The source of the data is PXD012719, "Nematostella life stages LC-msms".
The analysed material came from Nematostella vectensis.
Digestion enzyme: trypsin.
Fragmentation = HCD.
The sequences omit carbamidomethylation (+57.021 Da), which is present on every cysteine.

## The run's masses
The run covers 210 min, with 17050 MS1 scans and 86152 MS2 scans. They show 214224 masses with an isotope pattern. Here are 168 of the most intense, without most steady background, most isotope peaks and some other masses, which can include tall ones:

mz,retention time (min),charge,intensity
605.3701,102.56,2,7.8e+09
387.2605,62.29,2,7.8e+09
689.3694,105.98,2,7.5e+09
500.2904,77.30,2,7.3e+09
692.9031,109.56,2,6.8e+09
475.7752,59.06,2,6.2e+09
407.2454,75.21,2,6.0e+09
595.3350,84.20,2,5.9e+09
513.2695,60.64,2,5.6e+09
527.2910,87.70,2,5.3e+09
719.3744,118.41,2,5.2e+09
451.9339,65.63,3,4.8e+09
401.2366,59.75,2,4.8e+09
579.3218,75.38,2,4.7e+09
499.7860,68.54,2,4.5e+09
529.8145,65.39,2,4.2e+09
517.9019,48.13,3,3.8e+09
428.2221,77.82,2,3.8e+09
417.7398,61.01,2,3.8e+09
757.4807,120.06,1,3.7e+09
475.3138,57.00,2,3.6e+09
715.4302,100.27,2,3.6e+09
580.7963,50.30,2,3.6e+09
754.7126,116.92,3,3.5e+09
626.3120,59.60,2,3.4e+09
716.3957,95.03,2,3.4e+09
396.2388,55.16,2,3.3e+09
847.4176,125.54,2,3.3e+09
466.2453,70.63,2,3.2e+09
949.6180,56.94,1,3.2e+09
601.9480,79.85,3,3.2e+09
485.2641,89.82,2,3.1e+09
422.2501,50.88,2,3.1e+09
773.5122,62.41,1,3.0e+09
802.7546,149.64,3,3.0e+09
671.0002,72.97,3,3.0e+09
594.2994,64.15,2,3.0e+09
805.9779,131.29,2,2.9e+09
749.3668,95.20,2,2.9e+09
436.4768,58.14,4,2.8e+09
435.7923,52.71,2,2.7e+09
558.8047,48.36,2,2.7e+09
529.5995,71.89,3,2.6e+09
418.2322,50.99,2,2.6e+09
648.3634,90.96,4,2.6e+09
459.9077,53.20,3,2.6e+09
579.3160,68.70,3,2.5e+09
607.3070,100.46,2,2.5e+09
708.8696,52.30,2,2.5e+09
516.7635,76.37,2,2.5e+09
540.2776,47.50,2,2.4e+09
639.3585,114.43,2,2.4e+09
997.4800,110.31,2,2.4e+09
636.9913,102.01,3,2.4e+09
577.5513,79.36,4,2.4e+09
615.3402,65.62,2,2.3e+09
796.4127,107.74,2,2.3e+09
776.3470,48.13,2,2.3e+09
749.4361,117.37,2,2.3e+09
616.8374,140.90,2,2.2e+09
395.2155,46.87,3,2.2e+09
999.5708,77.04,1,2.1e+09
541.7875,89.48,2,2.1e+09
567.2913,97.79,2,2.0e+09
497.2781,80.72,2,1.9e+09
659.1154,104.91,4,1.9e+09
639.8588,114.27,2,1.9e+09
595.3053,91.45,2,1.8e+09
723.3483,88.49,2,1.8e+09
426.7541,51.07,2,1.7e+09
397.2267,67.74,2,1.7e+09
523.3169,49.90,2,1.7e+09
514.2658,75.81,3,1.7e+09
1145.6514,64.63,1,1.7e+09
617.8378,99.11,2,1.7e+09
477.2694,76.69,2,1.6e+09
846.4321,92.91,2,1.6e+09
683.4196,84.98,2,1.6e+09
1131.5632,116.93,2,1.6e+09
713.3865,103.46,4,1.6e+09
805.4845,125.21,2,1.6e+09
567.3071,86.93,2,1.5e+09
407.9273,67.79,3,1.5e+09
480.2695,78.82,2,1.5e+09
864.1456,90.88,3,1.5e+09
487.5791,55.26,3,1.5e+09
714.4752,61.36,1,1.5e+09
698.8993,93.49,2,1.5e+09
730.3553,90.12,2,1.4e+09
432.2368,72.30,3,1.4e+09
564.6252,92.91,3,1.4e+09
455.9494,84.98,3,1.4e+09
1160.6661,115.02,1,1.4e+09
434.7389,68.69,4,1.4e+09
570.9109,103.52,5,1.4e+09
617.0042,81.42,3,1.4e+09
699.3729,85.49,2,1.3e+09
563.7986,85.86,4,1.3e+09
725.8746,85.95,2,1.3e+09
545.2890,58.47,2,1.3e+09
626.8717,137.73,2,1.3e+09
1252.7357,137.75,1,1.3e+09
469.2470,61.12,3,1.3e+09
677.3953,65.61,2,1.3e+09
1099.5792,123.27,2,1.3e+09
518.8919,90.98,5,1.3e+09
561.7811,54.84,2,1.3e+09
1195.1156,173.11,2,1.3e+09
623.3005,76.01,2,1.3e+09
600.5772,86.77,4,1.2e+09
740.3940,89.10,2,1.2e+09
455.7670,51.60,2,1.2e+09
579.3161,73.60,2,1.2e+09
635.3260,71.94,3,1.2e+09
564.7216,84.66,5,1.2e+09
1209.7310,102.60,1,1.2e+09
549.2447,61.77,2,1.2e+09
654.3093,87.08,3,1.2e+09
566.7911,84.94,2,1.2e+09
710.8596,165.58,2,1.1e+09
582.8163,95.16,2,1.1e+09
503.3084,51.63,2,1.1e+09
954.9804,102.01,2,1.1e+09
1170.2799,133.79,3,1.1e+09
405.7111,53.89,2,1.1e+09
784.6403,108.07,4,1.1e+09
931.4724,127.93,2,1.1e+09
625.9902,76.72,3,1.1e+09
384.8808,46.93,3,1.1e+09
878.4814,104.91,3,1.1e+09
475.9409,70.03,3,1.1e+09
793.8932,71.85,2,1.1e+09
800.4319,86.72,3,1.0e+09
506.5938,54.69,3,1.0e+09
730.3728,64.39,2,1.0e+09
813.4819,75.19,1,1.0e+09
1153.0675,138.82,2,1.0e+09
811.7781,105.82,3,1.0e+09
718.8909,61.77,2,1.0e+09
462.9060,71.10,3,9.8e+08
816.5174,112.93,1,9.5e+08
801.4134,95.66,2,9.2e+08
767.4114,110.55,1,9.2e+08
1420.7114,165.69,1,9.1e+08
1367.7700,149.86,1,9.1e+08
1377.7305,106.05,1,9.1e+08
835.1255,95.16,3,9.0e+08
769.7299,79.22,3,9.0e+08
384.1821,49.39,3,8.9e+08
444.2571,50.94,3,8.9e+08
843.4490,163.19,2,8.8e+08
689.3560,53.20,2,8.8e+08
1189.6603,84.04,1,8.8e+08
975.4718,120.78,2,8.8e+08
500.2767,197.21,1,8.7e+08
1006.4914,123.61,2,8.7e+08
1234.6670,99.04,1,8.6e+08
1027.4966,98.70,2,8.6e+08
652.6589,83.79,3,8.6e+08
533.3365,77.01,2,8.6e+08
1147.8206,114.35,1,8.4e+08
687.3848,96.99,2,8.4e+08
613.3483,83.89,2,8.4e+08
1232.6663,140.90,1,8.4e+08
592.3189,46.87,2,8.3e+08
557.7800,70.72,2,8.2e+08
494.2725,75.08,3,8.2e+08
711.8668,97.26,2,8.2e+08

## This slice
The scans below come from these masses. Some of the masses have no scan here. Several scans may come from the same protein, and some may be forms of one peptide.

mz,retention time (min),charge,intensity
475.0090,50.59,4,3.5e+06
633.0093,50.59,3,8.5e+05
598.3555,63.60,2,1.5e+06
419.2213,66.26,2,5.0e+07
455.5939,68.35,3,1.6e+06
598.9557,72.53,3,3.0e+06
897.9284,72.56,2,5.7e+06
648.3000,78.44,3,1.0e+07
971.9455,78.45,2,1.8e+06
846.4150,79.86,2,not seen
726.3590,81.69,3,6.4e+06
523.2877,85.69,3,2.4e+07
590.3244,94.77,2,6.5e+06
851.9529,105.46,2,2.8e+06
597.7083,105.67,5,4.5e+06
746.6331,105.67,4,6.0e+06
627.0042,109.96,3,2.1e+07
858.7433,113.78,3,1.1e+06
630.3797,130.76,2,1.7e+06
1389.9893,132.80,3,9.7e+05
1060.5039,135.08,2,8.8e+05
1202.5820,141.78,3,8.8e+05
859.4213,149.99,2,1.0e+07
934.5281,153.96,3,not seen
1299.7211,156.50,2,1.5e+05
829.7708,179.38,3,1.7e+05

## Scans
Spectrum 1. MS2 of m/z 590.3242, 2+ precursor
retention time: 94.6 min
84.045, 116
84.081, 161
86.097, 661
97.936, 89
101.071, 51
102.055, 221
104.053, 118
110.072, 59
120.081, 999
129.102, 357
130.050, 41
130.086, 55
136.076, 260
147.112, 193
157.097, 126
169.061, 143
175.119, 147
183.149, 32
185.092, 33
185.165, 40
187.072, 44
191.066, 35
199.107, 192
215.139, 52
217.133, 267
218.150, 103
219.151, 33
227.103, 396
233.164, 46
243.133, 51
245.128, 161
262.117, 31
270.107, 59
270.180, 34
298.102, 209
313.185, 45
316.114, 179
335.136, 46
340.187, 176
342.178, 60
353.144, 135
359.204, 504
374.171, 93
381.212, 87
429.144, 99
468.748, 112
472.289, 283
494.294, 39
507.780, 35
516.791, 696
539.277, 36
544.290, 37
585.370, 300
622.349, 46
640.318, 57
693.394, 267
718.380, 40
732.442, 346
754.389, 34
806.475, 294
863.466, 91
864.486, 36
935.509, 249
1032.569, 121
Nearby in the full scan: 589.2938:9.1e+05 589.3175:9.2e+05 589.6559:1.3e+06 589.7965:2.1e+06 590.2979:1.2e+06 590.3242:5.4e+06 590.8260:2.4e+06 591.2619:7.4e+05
Best hit: FPELAQLYAK
Posterior probability: 0.99
Source protein: omega-amidase (NEMVEDRAFT_v1g139747, A7T002)
What each peak is:
imm E-H2O: 84.045
imm K-NH3: 84.081
imm L/I: 86.097
imm Q: 101.071
imm E: 102.055
imm F: 120.081
y1-H2O+: 129.102
y1-NH3+: 130.086
imm Y: 136.076
y1+: 147.112
internal PE-CO: 199.107
internal EL-CO: 215.139
a2+: 217.133
y2+: 218.150
y2+ 13C: 219.151
internal PE: 227.103
internal EL: 243.133
b2+: 245.128
internal LAQ: 313.185
internal PEL: 340.187
b3+: 374.171
y3+: 381.212
y4+: 494.294
y9-H2O++: 507.780
y9++: 516.791
internal PELAQ: 539.277
y5+: 622.349
y6+: 693.394
y7+: 806.475
y8+: 935.509
y9+: 1032.569

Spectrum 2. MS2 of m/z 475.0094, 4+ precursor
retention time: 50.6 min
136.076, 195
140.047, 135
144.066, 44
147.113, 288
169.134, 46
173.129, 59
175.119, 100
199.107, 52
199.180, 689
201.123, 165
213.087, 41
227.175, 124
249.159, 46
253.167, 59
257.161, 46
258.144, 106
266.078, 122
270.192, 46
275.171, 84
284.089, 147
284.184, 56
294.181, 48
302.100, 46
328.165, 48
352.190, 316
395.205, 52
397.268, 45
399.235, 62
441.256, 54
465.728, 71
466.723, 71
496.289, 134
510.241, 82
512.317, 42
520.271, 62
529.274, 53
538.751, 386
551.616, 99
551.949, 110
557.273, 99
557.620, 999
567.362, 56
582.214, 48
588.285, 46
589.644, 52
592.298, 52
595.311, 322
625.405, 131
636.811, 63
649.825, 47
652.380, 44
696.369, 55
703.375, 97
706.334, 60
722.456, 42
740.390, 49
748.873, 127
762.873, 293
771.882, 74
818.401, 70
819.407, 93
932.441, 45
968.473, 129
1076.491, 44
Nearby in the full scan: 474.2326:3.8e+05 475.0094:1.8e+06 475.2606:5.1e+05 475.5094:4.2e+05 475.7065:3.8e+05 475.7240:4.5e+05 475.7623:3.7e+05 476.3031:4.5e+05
Best hit: LILREPVGSNDSRSPEK
Posterior probability: 0.99
Source protein: Anamorsin homolog (v1g167244, A7S710)
What each peak is:
y1+: 147.113
a2+: 199.180
b2+: 227.175
y2-H2O+: 258.144
internal LR: 270.192
y6++: 352.190
internal LRE: 399.235
y8++: 466.723
internal LREP: 496.289
y9++: 510.241
internal ILRE: 512.317
y10++: 538.751
y15+++: 557.620
y11++: 588.285
y16+++: 595.311
b5+: 625.405
y12++: 636.811
y6+: 703.375
b6+: 722.456
y7+: 818.401
y8+: 932.441
y10+: 1076.491

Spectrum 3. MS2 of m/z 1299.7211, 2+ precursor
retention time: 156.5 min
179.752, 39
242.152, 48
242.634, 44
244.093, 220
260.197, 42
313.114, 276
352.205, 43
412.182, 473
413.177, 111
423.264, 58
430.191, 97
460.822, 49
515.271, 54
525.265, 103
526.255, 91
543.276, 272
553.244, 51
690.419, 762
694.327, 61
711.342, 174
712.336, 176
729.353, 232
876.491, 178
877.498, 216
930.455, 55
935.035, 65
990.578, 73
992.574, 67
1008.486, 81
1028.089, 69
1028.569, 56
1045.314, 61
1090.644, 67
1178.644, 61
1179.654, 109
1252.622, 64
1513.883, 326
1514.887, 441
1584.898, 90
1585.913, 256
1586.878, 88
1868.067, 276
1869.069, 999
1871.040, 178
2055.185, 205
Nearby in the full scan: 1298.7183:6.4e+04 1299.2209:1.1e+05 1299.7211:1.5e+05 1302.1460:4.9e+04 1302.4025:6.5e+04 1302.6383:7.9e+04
Best hit: NESVLWPSVAPQSLVLWPGLYLK at M+2
Posterior probability: 0.90
Source protein: Myotubularin phosphatase domain-containing protein (NEMVEDRAFT_v1g173464, A7SR96)
What each peak is:
b2+: 244.093
y2+: 260.197
b3-H2O+: 313.114
b4-H2O+: 412.182
y3+: 423.264
b4+: 430.191
b5-H2O+: 525.265
b5-NH3+: 526.255
b5+: 543.276
y6+: 690.419
b6-H2O+: 711.342
b6-NH3+: 712.336
b6+: 729.353
y7+: 876.491
y16-NH3++: 877.498
y13+: 1513.883
y13+ 13C: 1514.887
y14+: 1584.898
y14+ 13C: 1585.913
y17+: 1868.067
y17+ 13C: 1869.069

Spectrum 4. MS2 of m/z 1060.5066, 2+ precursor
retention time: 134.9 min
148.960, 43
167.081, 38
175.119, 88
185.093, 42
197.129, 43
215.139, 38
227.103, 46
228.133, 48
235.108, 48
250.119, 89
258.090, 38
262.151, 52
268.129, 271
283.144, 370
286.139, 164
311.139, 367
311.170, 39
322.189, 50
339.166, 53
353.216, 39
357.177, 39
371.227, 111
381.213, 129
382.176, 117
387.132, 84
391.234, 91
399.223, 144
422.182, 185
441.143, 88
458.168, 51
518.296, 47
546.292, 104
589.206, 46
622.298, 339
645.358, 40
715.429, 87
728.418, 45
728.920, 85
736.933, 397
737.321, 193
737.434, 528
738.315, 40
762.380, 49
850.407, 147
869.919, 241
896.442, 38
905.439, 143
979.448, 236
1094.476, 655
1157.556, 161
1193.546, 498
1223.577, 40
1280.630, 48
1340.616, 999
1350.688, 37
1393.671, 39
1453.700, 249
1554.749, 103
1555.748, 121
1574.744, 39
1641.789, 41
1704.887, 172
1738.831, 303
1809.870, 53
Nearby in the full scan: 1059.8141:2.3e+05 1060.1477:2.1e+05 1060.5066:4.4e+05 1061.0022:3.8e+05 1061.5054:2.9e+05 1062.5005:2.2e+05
Best hit: FYAPSTIFVDEIDSICSR
Posterior probability: 0.99
Source protein: Katanin p60 ATPase-containing subunit A1 (KATNA1, A7RMS0)
What each peak is:
internal PS-H2O: 167.081
y1+: 175.119
internal PS: 185.093
internal TI-H2O: 197.129
internal TI: 215.139
internal YA: 235.108
y2+: 262.151
internal PST-H2O: 268.129
a2+: 283.144
internal PST: 286.139
b2+: 311.139
internal APST: 357.177
b3+: 382.176
internal PSTI: 399.223
y3+: 422.182
internal PSTIF: 546.292
y5+: 622.298
internal PSTIFV: 645.358
y6+: 737.321
b7-H2O+: 762.380
y7+: 850.407
y15++: 869.919
y16++: 905.439
y8+: 979.448
y9+: 1094.476
y10+: 1193.546
y11+: 1340.616
y12+: 1453.700
y13+: 1554.749
y13+ 13C: 1555.748
y14+: 1641.789
y15+: 1738.831
y16+: 1809.870

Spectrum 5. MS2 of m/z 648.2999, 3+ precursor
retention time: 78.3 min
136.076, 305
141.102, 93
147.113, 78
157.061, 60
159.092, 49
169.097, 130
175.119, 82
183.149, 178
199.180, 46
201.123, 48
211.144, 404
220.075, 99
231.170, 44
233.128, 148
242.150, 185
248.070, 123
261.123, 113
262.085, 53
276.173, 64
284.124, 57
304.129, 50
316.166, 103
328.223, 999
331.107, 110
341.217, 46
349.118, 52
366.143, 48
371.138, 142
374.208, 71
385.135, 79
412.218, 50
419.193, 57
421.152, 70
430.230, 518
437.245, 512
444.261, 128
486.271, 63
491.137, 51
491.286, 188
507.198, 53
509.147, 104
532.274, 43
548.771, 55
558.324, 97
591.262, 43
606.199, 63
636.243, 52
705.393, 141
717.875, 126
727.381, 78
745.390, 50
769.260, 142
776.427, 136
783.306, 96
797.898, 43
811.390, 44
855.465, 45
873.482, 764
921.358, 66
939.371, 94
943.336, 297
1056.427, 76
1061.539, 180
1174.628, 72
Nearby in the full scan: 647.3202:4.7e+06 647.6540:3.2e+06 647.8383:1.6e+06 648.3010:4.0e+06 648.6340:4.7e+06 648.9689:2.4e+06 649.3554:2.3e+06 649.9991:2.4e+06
Best hit: CSTCPYLGMPAFKPGEK
Posterior probability: 0.99
Source protein: Anamorsin homolog (v1g167244, A7S710)
What each peak is:
imm Y: 136.076
internal PA-CO: 141.102
y1+: 147.113
internal PA: 169.097
a2+: 220.075
internal PY-CO: 233.128
b2+: 248.070
internal PY: 261.123
internal TC: 262.085
internal FK: 276.173
internal PGE: 284.124
internal PAF: 316.166
b3-H2O+: 331.107
b3+: 349.118
internal PYL: 374.208
y4-H2O+: 412.218
internal CPY: 421.152
y4+: 430.230
y8++: 437.245
internal PAFK: 444.261
b4-H2O+: 491.137
b4+: 509.147
y5+: 558.324
b5+: 606.199
y6+: 705.393
y13++: 717.875
b6+: 769.260
y7+: 776.427
y14++: 797.898
y8-H2O+: 855.465
y8+: 873.482
b8-H2O+: 921.358
b8+: 939.371
y10+: 1061.539
y11+: 1174.628

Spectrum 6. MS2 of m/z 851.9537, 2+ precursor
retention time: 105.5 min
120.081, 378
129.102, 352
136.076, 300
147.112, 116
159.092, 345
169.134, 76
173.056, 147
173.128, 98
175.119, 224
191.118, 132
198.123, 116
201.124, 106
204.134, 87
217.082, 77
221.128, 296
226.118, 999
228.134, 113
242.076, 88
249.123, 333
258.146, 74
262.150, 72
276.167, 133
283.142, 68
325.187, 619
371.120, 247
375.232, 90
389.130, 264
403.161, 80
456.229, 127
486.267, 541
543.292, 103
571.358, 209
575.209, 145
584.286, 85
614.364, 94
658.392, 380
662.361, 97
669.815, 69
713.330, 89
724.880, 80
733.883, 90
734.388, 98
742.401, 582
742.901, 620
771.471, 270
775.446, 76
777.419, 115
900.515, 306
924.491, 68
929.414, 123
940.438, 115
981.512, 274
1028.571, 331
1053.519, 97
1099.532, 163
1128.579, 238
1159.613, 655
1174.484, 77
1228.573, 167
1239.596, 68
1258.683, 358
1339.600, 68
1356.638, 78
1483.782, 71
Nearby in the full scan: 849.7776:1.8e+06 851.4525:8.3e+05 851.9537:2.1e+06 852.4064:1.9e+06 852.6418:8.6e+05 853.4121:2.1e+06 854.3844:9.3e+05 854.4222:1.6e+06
Best hit: AFPQVMQEISPVVTR at M+1
Posterior probability: 0.99
Source protein: Pyrroline-5-carboxylate reductase (NEMVEDRAFT_v1g160797, A7RN43)
What each peak is:
imm F: 120.081
y1+: 175.119
a2+: 191.118
y2+: 276.167
internal PQV: 325.187
y3+: 375.232
internal PQVM: 456.229
b5+: 543.292
y5+: 571.358
internal PQVMQ: 584.286
y6+: 658.392
internal PQVMQE: 713.330
y13-NH3++: 733.883
y13-NH3++ 13C: 734.388
y13++: 742.401
y13++ 13C: 742.901
y7+: 771.471
y8+: 900.515
y9+: 1028.571
y10+: 1159.613
y11+: 1258.683
y13+: 1483.782

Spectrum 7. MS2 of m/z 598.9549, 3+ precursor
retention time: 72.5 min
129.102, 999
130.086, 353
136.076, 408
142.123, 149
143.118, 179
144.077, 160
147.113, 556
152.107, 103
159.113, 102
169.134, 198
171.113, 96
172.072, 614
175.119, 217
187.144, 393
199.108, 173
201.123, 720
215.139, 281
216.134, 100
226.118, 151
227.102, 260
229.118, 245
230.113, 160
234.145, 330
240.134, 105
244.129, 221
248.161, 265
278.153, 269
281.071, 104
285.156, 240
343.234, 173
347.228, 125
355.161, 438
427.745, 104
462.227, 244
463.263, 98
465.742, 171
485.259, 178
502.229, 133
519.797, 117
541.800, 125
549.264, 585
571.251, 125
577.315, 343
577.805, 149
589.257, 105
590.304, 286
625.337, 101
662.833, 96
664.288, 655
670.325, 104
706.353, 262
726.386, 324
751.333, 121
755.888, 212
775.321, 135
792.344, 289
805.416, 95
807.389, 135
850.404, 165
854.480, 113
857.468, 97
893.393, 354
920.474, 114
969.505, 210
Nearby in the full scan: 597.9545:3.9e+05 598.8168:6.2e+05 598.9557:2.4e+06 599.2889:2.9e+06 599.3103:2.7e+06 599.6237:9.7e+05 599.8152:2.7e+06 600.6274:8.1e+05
Best hit: LTPEQFSVTQDSGTER
Posterior probability: 0.90
Source protein: Peptide-methionine (R)-S-oxide reductase (NEMVEDRAFT_v1g90236, A7RQQ7)
What each peak is:
y1+: 175.119
a2+: 187.144
b2+: 215.139
internal PEQ: 355.161
y4+: 462.227
internal PEQF: 502.229
y5+: 549.264
internal PEQFS: 589.257
y6+: 664.288
y7-NH3+: 775.321
y7+: 792.344
y8+: 893.393

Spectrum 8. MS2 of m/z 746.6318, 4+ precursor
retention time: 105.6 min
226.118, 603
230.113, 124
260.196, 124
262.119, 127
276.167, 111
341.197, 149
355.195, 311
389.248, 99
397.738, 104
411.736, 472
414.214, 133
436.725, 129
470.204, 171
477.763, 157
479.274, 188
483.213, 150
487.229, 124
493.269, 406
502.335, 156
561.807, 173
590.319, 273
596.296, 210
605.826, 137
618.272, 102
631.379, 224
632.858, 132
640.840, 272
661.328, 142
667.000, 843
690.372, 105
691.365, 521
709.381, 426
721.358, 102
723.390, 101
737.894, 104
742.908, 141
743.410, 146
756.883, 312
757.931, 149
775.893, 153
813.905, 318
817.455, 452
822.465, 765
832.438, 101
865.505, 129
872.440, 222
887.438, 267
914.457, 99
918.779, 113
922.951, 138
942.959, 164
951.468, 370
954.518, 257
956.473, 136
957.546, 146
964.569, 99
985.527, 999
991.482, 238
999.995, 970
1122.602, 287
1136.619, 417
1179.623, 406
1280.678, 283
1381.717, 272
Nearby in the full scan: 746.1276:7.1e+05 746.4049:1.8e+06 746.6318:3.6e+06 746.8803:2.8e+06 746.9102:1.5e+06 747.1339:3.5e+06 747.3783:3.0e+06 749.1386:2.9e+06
Best hit: KGCHLLLYPGAFNMTTGPAHWELLTR
Posterior probability: 0.99
Source protein: omega-amidase (NEMVEDRAFT_v1g139747, A7T002)
What each peak is:
internal PGA: 226.118
internal FN: 262.119
y2+: 276.167
b6++: 355.195
y3+: 389.248
b7++: 411.736
y7++: 477.763
b4+: 483.213
internal PGAFN: 487.229
b8++: 493.269
y4+: 502.335
y9++: 561.807
y10++: 590.319
b5+: 596.296
b11++: 605.826
internal PGAFNM: 618.272
y5+: 631.379
y11++: 640.840
y18+++: 667.000
y12++: 691.365
b6+: 709.381
y19+++: 721.358
y13++: 756.883
y14++: 813.905
y6+: 817.455
b7+: 822.465
y15++: 887.438
y16-NH3++: 914.457
y16++: 922.951
y17-NH3++: 942.959
y17++: 951.468
y7+: 954.518
b8+: 985.527
y18-NH3++: 991.482
y18++: 999.995
y9+: 1122.602
y10+: 1179.623
y11+: 1280.678
y12+: 1381.717

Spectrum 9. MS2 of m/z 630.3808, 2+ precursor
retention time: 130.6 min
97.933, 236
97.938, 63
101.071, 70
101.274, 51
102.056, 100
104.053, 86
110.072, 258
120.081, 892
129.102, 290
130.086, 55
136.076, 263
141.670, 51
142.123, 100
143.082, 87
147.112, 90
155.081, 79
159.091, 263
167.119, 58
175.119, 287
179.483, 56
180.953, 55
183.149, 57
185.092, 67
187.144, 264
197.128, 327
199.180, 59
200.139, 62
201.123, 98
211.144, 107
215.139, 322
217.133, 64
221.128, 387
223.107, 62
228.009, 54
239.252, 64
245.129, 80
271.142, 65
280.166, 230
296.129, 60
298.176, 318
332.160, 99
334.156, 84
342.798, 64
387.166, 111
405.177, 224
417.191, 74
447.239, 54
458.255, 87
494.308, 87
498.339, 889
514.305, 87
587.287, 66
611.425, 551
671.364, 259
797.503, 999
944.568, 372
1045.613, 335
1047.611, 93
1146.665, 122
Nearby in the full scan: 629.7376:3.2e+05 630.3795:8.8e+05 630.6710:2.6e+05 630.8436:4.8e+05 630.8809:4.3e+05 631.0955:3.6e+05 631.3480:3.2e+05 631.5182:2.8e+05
Best hit: ITTFWLPLIR
Posterior probability: 0.99
Source protein: Mitochondrial Rho GTPase (NEMVEDRAFT_v1g113475, A7SCK4)
What each peak is:
imm F: 120.081
imm W: 159.091
y1+: 175.119
internal LP-CO: 183.149
a2+: 187.144
b2-H2O+: 197.128
internal LP: 211.144
b2+: 215.139
b3-H2O+: 298.176
internal FW: 334.156
internal FWL: 447.239
y4+: 498.339
y8-H2O++: 514.305
y5+: 611.425
y6+: 797.503
y7+: 944.568
y8+: 1045.613
y9+: 1146.665

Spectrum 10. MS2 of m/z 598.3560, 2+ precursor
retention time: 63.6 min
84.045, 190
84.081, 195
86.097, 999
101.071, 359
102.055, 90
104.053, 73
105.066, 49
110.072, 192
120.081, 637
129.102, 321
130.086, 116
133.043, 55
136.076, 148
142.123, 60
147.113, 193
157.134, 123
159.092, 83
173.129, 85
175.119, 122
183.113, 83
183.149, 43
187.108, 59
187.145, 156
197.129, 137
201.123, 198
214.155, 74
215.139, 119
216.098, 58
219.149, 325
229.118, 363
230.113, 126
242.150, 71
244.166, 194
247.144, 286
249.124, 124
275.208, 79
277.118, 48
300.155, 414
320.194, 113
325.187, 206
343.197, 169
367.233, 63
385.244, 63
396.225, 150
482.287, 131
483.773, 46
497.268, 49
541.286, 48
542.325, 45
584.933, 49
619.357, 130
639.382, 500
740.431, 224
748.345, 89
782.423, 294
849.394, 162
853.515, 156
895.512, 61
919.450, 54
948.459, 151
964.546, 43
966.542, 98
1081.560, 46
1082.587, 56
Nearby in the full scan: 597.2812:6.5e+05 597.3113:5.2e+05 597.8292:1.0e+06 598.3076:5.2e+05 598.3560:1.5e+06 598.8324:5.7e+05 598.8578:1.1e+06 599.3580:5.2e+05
Best hit: LTQLTPGLQPK
Posterior probability: 0.99
Source protein: Nucleoporin Nup159/Nup146 N-terminal domain-containing protein (NEMVEDRAFT_v1g1760, A7SYI5)
What each peak is:
imm Q-NH3: 84.045
imm K-NH3: 84.081
imm L/I: 86.097
imm Q: 101.071
y1-H2O+: 129.102
y1-NH3+: 130.086
y1+: 147.113
a2+: 187.145
b2-H2O+: 197.129
b2+: 215.139
y2+: 244.166
y6++: 320.194
b3-H2O+: 325.187
b3+: 343.197
internal PGLQ: 396.225
y9-H2O++: 482.287
y5+: 542.325
y6+: 639.382
y7+: 740.431
y8+: 853.515
y9-NH3+: 964.546
Further peaks fit a co-eluting peptide: LDAIYGTWKK [z=2] - b2+ 229.118, y2+ 275.208, b3+ 300.155, y5+ 619.357, y6+ 782.423, y8+ 966.542, y9+ 1081.560

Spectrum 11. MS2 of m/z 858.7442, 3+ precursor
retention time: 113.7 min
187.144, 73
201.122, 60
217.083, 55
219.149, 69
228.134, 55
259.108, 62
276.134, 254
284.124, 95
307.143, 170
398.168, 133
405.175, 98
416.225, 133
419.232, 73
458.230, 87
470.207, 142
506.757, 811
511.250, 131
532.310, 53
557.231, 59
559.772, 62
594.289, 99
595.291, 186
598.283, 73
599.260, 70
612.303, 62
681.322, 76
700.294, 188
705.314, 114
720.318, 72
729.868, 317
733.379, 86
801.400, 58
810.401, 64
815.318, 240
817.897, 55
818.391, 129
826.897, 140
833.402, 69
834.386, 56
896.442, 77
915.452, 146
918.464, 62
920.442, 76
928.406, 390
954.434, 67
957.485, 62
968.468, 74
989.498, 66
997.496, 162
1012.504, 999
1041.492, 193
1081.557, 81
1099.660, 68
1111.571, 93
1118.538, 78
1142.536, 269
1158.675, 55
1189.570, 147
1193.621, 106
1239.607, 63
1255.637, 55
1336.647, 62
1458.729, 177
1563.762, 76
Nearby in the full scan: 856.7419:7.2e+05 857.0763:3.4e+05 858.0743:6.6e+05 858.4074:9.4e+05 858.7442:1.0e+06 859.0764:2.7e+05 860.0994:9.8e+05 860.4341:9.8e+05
Best hit: FQESEVLSPGENLTILDTEYCK at M+2
Posterior probability: 0.99
Source protein: omega-amidase (NEMVEDRAFT_v1g139747, A7T002)
What each peak is:
b2-NH3+: 259.108
b2+: 276.134
internal PGE: 284.124
y2+: 307.143
internal PGEN: 398.168
b3+: 405.175
y3+: 470.207
internal PGENL: 511.250
y5+: 700.294
b6+: 720.318
y6+: 815.318
y14-H2O++: 817.897
y14-NH3++: 818.391
y14++: 826.897
b7+: 833.402
b8+: 920.442
y7+: 928.406
y8+: 1041.492
y9+: 1142.536
y10+: 1255.637

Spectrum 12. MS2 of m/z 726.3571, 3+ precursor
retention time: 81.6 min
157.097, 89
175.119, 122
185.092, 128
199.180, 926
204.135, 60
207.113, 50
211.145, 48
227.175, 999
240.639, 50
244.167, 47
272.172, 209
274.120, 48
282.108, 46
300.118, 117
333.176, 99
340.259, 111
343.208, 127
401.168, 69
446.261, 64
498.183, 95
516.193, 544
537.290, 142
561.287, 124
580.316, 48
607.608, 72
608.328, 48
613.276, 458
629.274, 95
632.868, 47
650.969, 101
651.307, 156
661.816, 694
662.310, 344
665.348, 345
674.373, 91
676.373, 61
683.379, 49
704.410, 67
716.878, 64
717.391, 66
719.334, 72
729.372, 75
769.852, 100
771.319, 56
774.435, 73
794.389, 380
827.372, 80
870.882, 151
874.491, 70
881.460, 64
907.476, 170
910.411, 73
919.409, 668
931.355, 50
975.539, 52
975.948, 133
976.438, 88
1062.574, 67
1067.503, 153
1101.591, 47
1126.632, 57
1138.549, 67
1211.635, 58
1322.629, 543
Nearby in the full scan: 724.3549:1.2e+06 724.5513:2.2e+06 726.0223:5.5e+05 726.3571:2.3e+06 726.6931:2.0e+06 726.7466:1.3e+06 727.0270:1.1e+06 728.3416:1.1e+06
Best hit: LILPSDTDPSACIEGAGHAPR
Posterior probability: 0.99
Source protein: CAF17 C-terminal domain-containing protein (NEMVEDRAFT_v1g205704, A7S2C9)
What each peak is:
internal PS-CO: 157.097
y1+: 175.119
internal PS: 185.092
a2+: 199.180
internal LP: 211.145
b2+: 227.175
y4++: 240.639
y2+: 272.172
internal CI: 274.120
internal PSD-H2O: 282.108
internal PSD: 300.118
y7++: 333.176
b3+: 340.259
y3+: 343.208
internal PSDT: 401.168
internal PSDTD: 516.193
y5+: 537.290
y6+: 608.328
y18+++: 613.276
y19+++: 650.969
y19+++ 13C: 651.307
y13++: 661.816
y7+: 665.348
y14++: 719.334
y15++: 769.852
y8+: 794.389
y16++: 827.372
y17++: 870.882
y9+: 907.476
y18-H2O++: 910.411
y18++: 919.409
y19++: 975.948
y10+: 1067.503
y11+: 1138.549
y13+: 1322.629

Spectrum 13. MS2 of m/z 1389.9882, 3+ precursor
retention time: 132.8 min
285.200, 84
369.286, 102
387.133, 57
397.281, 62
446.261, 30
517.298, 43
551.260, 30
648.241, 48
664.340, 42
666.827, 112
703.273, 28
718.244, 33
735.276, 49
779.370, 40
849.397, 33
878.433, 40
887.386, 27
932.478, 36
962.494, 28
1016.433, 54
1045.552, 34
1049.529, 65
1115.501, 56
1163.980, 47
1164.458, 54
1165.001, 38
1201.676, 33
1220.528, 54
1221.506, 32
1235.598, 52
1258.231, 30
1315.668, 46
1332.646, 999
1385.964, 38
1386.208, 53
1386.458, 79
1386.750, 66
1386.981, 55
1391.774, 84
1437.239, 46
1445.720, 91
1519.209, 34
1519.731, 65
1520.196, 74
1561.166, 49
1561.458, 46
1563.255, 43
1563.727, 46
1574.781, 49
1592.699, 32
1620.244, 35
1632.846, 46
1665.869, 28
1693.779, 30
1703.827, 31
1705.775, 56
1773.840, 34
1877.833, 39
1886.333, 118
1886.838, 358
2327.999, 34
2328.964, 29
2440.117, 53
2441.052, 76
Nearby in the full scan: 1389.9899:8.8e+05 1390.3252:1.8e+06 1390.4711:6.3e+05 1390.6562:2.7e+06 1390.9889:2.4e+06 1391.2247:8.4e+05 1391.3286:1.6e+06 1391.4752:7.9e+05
Best hit: IVALPECFNSPYGTQYFKDYAEEIPGESSNMLAEVAK
Posterior probability: 0.90
Source protein: omega-amidase (NEMVEDRAFT_v1g139747, A7T002)
What each peak is:
a4+: 369.286
internal PEC: 387.133
b4+: 397.281
y4+: 446.261
y5+: 517.298
internal PECFN: 648.241
y13++: 666.827
internal PECFNS: 735.276
y15-NH3++: 779.370
y9+: 962.494
y10+: 1049.529
y12+: 1235.598
y13+: 1332.646
y14+: 1445.720
y27++: 1519.209
y15+: 1574.781
y16+: 1703.827
y33-NH3++: 1877.833
y33++: 1886.333
y33++ 13C: 1886.838

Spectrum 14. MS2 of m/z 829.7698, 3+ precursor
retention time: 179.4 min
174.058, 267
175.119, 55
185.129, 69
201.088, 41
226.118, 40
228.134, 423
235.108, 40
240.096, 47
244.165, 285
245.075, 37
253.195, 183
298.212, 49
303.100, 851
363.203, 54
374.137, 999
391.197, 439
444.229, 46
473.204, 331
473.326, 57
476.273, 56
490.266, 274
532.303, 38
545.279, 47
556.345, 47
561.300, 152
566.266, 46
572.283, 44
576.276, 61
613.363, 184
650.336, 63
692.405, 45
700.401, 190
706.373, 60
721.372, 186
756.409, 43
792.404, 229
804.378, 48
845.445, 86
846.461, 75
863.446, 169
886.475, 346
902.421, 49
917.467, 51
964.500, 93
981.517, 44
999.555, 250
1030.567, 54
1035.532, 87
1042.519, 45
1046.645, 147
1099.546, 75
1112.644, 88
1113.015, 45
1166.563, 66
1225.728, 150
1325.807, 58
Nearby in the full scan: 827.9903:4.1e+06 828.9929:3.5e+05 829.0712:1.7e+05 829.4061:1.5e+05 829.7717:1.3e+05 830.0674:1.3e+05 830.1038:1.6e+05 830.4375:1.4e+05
Best hit: (ac)-MEAVVDTNNFVLLLWSGAQLPK
Posterior probability: 0.99
Source protein: Anamorsin homolog (v1g167244, A7S710)
What each peak is:
b1+: 174.058
internal EA: 201.088
y2+: 244.165
b2+: 303.100
b3+: 374.137
b4+: 473.204
y5+: 556.345
y6+: 613.363
y7+: 700.401
y8+: 886.475
y9+: 999.555
y10+: 1112.644
y11+: 1225.728

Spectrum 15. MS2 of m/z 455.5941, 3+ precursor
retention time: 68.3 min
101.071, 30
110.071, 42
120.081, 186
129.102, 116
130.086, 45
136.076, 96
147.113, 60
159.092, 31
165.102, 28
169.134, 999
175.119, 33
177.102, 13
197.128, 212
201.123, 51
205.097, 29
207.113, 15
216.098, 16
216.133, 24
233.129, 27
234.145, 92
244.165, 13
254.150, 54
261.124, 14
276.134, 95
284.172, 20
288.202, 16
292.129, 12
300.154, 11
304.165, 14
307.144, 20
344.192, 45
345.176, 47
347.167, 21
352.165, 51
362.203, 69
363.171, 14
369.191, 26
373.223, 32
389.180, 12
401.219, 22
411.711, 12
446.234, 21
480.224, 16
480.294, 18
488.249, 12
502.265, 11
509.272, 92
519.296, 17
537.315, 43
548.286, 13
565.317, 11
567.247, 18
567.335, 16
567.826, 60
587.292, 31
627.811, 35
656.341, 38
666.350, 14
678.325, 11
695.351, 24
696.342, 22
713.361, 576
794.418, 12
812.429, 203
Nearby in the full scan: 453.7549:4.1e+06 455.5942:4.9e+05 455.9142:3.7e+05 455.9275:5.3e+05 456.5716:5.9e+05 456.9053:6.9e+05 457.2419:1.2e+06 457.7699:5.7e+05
Best hit: IPYAGVNIGPVHK
Posterior probability: 0.90
Source protein: Uncharacterized protein (NEMVEDRAFT_v1g168575, A7SBA3)
What each peak is:
imm H: 110.071
y1-H2O+: 129.102
y1-NH3+: 130.086
imm Y: 136.076
y1+: 147.113
y2+: 284.172
y4+: 480.294
b5+: 502.265
y5+: 537.315

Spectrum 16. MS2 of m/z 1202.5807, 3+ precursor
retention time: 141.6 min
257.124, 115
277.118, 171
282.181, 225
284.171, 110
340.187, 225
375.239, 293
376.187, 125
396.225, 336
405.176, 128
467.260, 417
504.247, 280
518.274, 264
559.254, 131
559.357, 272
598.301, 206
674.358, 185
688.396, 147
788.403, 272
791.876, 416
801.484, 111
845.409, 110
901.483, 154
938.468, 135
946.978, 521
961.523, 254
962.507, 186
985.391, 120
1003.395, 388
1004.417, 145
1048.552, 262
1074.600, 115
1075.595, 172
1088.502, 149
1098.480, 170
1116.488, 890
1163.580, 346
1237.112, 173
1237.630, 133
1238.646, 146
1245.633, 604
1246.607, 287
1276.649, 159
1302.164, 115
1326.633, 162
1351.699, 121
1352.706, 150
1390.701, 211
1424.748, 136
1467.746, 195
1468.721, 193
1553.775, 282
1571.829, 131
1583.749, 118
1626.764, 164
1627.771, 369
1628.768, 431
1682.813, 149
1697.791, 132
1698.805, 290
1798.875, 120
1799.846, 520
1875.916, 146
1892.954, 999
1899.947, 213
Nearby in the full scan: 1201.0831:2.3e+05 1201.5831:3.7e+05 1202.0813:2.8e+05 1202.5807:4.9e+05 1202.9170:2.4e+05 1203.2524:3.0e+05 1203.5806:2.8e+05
Best hit: LGVCEGEEEIPIANAMPLEYNLDFLNGVSFHK
Posterior probability: 0.99
Source protein: CAF17 C-terminal domain-containing protein (NEMVEDRAFT_v1g205704, A7S2C9)
What each peak is:
internal ANA: 257.124
internal PIA: 282.181
y2+: 284.171
internal EIP: 340.187
internal LDF: 376.187
internal PIAN: 396.225
internal PIANA: 467.260
y4+: 518.274
b5+: 559.254
internal PIANAM: 598.301
y6+: 674.358
y7+: 788.403
y8+: 901.483
y16-NH3++: 938.468
y16++: 946.978
b9-H2O+: 985.391
b9+: 1003.395
y9+: 1048.552
b10-H2O+: 1098.480
b10+: 1116.488
y10+: 1163.580
y22-NH3++: 1237.112
y22++: 1245.633
y11+: 1276.649
y23++: 1302.164
b12+: 1326.633
y12+: 1390.701
y13+: 1553.775
y14+: 1682.813
y16-NH3+: 1875.916
y16+: 1892.954

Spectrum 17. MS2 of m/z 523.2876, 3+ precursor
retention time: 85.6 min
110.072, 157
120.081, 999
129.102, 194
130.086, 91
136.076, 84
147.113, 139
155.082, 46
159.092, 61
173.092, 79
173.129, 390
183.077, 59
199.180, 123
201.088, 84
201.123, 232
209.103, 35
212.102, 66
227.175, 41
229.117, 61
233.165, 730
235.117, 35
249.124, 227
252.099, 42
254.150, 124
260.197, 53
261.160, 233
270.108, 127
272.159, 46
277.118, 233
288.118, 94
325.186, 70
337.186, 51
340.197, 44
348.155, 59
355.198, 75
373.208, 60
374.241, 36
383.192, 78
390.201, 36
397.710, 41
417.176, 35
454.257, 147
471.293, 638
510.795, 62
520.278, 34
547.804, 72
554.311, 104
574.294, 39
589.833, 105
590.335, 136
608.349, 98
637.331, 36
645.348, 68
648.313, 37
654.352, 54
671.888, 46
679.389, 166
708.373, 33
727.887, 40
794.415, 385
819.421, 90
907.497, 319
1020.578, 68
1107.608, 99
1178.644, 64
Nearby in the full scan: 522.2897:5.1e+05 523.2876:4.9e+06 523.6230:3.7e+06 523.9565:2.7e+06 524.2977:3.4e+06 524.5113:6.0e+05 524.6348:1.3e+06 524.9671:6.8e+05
Best hit: IFEASLLDAHPNLK
Posterior probability: 0.75
Next best: anything else (0.25)
What each peak is:
imm H: 110.072
imm F: 120.081
y1-H2O+: 129.102
y1-NH3+: 130.086
y1+: 147.113
internal EA-CO: 173.092
internal SL-CO: 173.129
internal EA-H2O: 183.077
internal LL-CO: 199.180
internal EA: 201.088
internal SL: 201.123
internal AH: 209.103
internal PN: 212.102
internal LL: 227.175
internal LD: 229.117
a2+: 233.165
internal HP: 235.117
internal FE-CO: 249.124
internal ASL-H2O: 254.150
y2+: 260.197
b2+: 261.160
internal EAS-H2O: 270.108
internal ASL: 272.159
internal FE: 277.118
internal EAS: 288.118
internal PNL: 325.186
y6++: 340.197
internal FEA: 348.155
y3+: 374.241
b3+: 390.201
y7++: 397.710
y8++: 454.257
y4+: 471.293
y9++: 510.795
y10++: 554.311
y11++: 589.833
y11++ 13C: 590.335
y5+: 608.349
y12-H2O++: 645.348
y12++: 654.352
y6+: 679.389
y13++: 727.887
y7+: 794.415
y8+: 907.497
y9+: 1020.578
y10+: 1107.608
y11+: 1178.644

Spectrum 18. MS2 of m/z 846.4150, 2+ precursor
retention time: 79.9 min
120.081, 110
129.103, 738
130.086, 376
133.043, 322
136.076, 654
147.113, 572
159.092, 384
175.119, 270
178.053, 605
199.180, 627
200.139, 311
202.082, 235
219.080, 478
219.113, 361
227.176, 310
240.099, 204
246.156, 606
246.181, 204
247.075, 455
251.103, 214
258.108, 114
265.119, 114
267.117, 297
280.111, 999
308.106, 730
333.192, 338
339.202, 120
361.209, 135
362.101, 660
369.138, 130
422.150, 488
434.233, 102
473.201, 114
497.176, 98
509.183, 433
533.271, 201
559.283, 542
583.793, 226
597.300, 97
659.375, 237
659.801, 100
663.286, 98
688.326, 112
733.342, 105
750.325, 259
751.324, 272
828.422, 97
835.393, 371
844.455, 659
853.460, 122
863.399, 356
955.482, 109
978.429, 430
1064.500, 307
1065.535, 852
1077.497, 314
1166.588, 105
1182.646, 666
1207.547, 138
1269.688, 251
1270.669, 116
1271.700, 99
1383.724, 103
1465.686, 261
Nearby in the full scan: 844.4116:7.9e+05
Best hit: CFNSPLQGQGLQDVK at M+1
Posterior probability: 0.99
Source protein: Mitochondrial Rho GTPase (NEMVEDRAFT_v1g113475, A7SCK4)
What each peak is:
imm F: 120.081
y1-H2O+: 129.103
y1-NH3+: 130.086
a1+: 133.043
y1+: 147.113
y2+: 246.181
a2+: 280.111
b2+: 308.106
internal PLQ: 339.202
y3+: 361.209
b3+: 422.150
b4+: 509.183
y6+: 659.375
y8+: 844.455
y9-NH3+: 955.482
y11+: 1182.646
y12+: 1269.688
y13+: 1383.724

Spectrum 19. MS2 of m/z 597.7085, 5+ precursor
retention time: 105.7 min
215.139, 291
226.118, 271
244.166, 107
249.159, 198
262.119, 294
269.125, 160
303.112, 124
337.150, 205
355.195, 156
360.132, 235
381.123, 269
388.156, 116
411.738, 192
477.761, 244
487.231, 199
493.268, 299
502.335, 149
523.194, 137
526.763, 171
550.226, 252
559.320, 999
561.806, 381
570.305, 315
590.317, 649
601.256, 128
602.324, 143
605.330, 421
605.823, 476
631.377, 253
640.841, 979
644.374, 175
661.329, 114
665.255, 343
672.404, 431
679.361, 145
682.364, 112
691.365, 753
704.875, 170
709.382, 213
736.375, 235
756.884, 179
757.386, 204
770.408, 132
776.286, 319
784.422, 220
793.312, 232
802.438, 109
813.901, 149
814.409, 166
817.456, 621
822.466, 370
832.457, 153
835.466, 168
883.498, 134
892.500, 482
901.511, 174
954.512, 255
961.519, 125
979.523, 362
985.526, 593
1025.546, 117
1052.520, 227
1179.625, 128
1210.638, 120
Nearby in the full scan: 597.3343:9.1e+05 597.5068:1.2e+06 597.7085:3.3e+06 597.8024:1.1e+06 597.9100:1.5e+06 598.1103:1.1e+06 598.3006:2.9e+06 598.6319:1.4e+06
Best hit: KGCHLLLYPGAFNMTTGPAHWELLTR at M+1
Posterior probability: 0.99
Source protein: omega-amidase (NEMVEDRAFT_v1g139747, A7T002)
What each peak is:
internal LT: 215.139
internal PGA: 226.118
internal FN: 262.119
b6++: 355.195
b7++: 411.738
y7++: 477.761
internal PGAFN: 487.231
b8++: 493.268
y4+: 502.335
y9++: 561.806
b10++: 570.305
y10++: 590.317
b11++: 605.823
y5+: 631.377
y11++: 640.841
b12++: 679.361
y12-H2O++: 682.364
y12++: 691.365
b6+: 709.382
b13++: 736.375
y13++: 756.884
y13++ 13C: 757.386
y14++: 813.901
y14++ 13C: 814.409
y6+: 817.456
b7+: 822.466
y7+: 954.512
b8+: 985.526
y8+: 1025.546
y10+: 1179.625
b11+: 1210.638

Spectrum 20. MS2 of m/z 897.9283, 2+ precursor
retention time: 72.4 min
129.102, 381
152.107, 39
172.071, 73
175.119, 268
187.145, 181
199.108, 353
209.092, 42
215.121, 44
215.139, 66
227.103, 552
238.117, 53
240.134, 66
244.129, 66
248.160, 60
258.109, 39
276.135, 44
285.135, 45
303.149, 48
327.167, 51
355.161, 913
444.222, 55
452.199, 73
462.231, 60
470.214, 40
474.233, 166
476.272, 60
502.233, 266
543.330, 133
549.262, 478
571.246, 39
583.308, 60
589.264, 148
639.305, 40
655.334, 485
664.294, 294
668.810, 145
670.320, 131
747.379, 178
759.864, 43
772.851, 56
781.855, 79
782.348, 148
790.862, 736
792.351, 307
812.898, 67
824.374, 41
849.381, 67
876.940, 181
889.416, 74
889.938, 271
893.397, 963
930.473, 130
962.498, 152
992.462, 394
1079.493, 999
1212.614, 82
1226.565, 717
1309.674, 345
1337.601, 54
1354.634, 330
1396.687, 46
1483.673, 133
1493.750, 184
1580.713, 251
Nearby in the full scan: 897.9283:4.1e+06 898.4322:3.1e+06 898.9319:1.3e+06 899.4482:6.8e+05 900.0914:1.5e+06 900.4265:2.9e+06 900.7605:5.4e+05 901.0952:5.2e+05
The same neutral mass as scan 7, in a different charge state and at about the same time. Recurring here: that scan's b2+, y1+, y4+, y5+, y6+, y7+ and y8+.
Best hit: LTPEQFSVTQDSGTER
Posterior probability: 0.99
Source protein: Peptide-methionine (R)-S-oxide reductase (NEMVEDRAFT_v1g90236, A7RQQ7)
What each peak is:
y1+: 175.119
a2+: 187.145
internal TP: 199.108
internal PE-H2O: 209.092
b2+: 215.139
internal PE: 227.103
internal EQ: 258.109
internal QF: 276.135
internal PEQ: 355.161
y4-H2O+: 444.222
y4+: 462.231
internal PEQF: 502.233
y5+: 549.262
internal PEQFS: 589.264
y6+: 664.294
y12-H2O++: 668.810
y14-H2O++: 781.855
y14-NH3++: 782.348
y14++: 790.862
y7+: 792.351
prec-NH3++: 889.416
y8+: 893.397
y9+: 992.462
y10+: 1079.493
y11+: 1226.565
y12-NH3+: 1337.601
y12+: 1354.634
y13+: 1483.673
y14+: 1580.713

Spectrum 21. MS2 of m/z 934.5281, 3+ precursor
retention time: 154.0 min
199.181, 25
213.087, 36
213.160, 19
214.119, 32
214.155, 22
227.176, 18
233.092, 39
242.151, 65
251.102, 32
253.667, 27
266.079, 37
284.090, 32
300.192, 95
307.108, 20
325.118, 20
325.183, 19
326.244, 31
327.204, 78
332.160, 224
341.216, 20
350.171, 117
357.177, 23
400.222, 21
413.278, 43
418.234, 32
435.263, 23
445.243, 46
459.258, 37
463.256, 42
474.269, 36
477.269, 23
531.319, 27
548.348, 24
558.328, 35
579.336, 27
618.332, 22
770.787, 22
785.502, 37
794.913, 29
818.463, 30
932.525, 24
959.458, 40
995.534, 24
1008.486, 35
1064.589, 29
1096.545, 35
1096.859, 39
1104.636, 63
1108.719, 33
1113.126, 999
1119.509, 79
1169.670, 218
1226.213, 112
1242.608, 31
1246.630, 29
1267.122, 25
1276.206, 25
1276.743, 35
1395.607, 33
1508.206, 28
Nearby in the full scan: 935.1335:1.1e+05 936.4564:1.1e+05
Best hit: YSVLLPTYNERENLPLIVWLIVR at M+1
Posterior probability: 0.90
Source protein: Dolichol-phosphate mannosyltransferase subunit 1 (NEMVEDRAFT_v1g168415, A7SAL0)
What each peak is:
internal LL-CO: 199.181
internal VL: 213.160
internal LL: 227.176
b2-H2O+: 233.092
b2+: 251.102
internal SVL: 300.192
internal VLL: 326.244
b3-H2O+: 332.160
b3+: 350.171
internal ENL: 357.177
internal SVLL: 413.278
a4+: 435.263
b4-H2O+: 445.243
b4+: 463.256
b5-H2O+: 558.328
y6+: 785.502
y15++: 932.525
y17++: 1064.589
y9+: 1108.719
y18++: 1113.126
y19++: 1169.670
y20++: 1226.213

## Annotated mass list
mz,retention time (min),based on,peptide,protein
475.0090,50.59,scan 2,LILREPVGSNDSRSPEK,v1g167244
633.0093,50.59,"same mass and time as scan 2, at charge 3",LILREPVGSNDSRSPEK,v1g167244
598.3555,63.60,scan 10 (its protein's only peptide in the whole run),LTQLTPGLQPK,Nucleoporin Nup159/Nup146 N-terminal domain-containing protein (A7SYI5) (rests on one peptide)
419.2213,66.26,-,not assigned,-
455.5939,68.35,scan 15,IPYAGVNIGPVHK,Uncharacterized protein (A7SBA3)
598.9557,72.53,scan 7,LTPEQFSVTQDSGTER,Peptide-methionine (R)-S-oxide reductase (A7RQQ7)
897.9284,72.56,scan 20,LTPEQFSVTQDSGTER,Peptide-methionine (R)-S-oxide reductase (A7RQQ7)
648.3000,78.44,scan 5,CSTCPYLGMPAFKPGEK,v1g167244
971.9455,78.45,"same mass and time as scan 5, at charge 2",CSTCPYLGMPAFKPGEK,v1g167244
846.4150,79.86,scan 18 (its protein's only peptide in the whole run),CFNSPLQGQGLQDVK at M+1,Mitochondrial Rho GTPase (A7SCK4) (rests on one peptide)
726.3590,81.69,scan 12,LILPSDTDPSACIEGAGHAPR,CAF17 C-terminal domain-containing protein (A7S2C9)
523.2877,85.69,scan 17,IFEASLLDAHPNLK (uncertain),-
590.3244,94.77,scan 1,FPELAQLYAK,omega-amidase (A7T002)
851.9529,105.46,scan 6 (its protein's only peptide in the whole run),AFPQVMQEISPVVTR at M+1,Pyrroline-5-carboxylate reductase (A7RN43) (rests on one peptide)
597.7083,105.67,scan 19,KGCHLLLYPGAFNMTTGPAHWELLTR at M+1,omega-amidase (A7T002)
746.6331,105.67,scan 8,KGCHLLLYPGAFNMTTGPAHWELLTR,omega-amidase (A7T002)
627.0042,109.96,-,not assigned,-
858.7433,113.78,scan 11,FQESEVLSPGENLTILDTEYCK at M+2,omega-amidase (A7T002)
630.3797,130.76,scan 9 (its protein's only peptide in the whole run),ITTFWLPLIR,Mitochondrial Rho GTPase (A7SCK4) (rests on one peptide)
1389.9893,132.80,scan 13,IVALPECFNSPYGTQYFKDYAEEIPGESSNMLAEVAK,omega-amidase (A7T002)
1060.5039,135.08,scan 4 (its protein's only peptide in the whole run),FYAPSTIFVDEIDSICSR,KATNA1 (rests on one peptide)
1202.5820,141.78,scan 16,LGVCEGEEEIPIANAMPLEYNLDFLNGVSFHK,CAF17 C-terminal domain-containing protein (A7S2C9)
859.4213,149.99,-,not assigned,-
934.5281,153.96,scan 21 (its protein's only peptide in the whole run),YSVLLPTYNERENLPLIVWLIVR at M+1,Dolichol-phosphate mannosyltransferase subunit 1 (A7SAL0) (rests on one peptide)
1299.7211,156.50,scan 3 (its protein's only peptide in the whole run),NESVLWPSVAPQSLVLWPGLYLK at M+2,Myotubularin phosphatase domain-containing protein (A7SR96) (rests on one peptide)
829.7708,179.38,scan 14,(ac)-MEAVVDTNNFVLLLWSGAQLPK,v1g167244

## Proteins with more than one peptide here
- Scans 1, 8, 11, 13 and 19: 4 peptides of omega-amidase (NEMVEDRAFT_v1g139747, A7T002). These scans cover residues 42-78, 131-152 and 163-198 of its 279 residues.
- Scans 2, 5 and 14: 3 peptides of Anamorsin homolog (v1g167244, A7S710). These scans cover residues 1-22, 92-108 and 254-270 of its 282 residues.
- Scans 9 and 18: 2 peptides of Mitochondrial Rho GTPase (NEMVEDRAFT_v1g113475, A7SCK4). These scans cover residues 94-103 and 218-232 of its 581 residues.
- Scans 12 and 16: 2 peptides of CAF17 C-terminal domain-containing protein (NEMVEDRAFT_v1g205704, A7S2C9). These scans cover residues 172-192 and 202-233 of its 330 residues.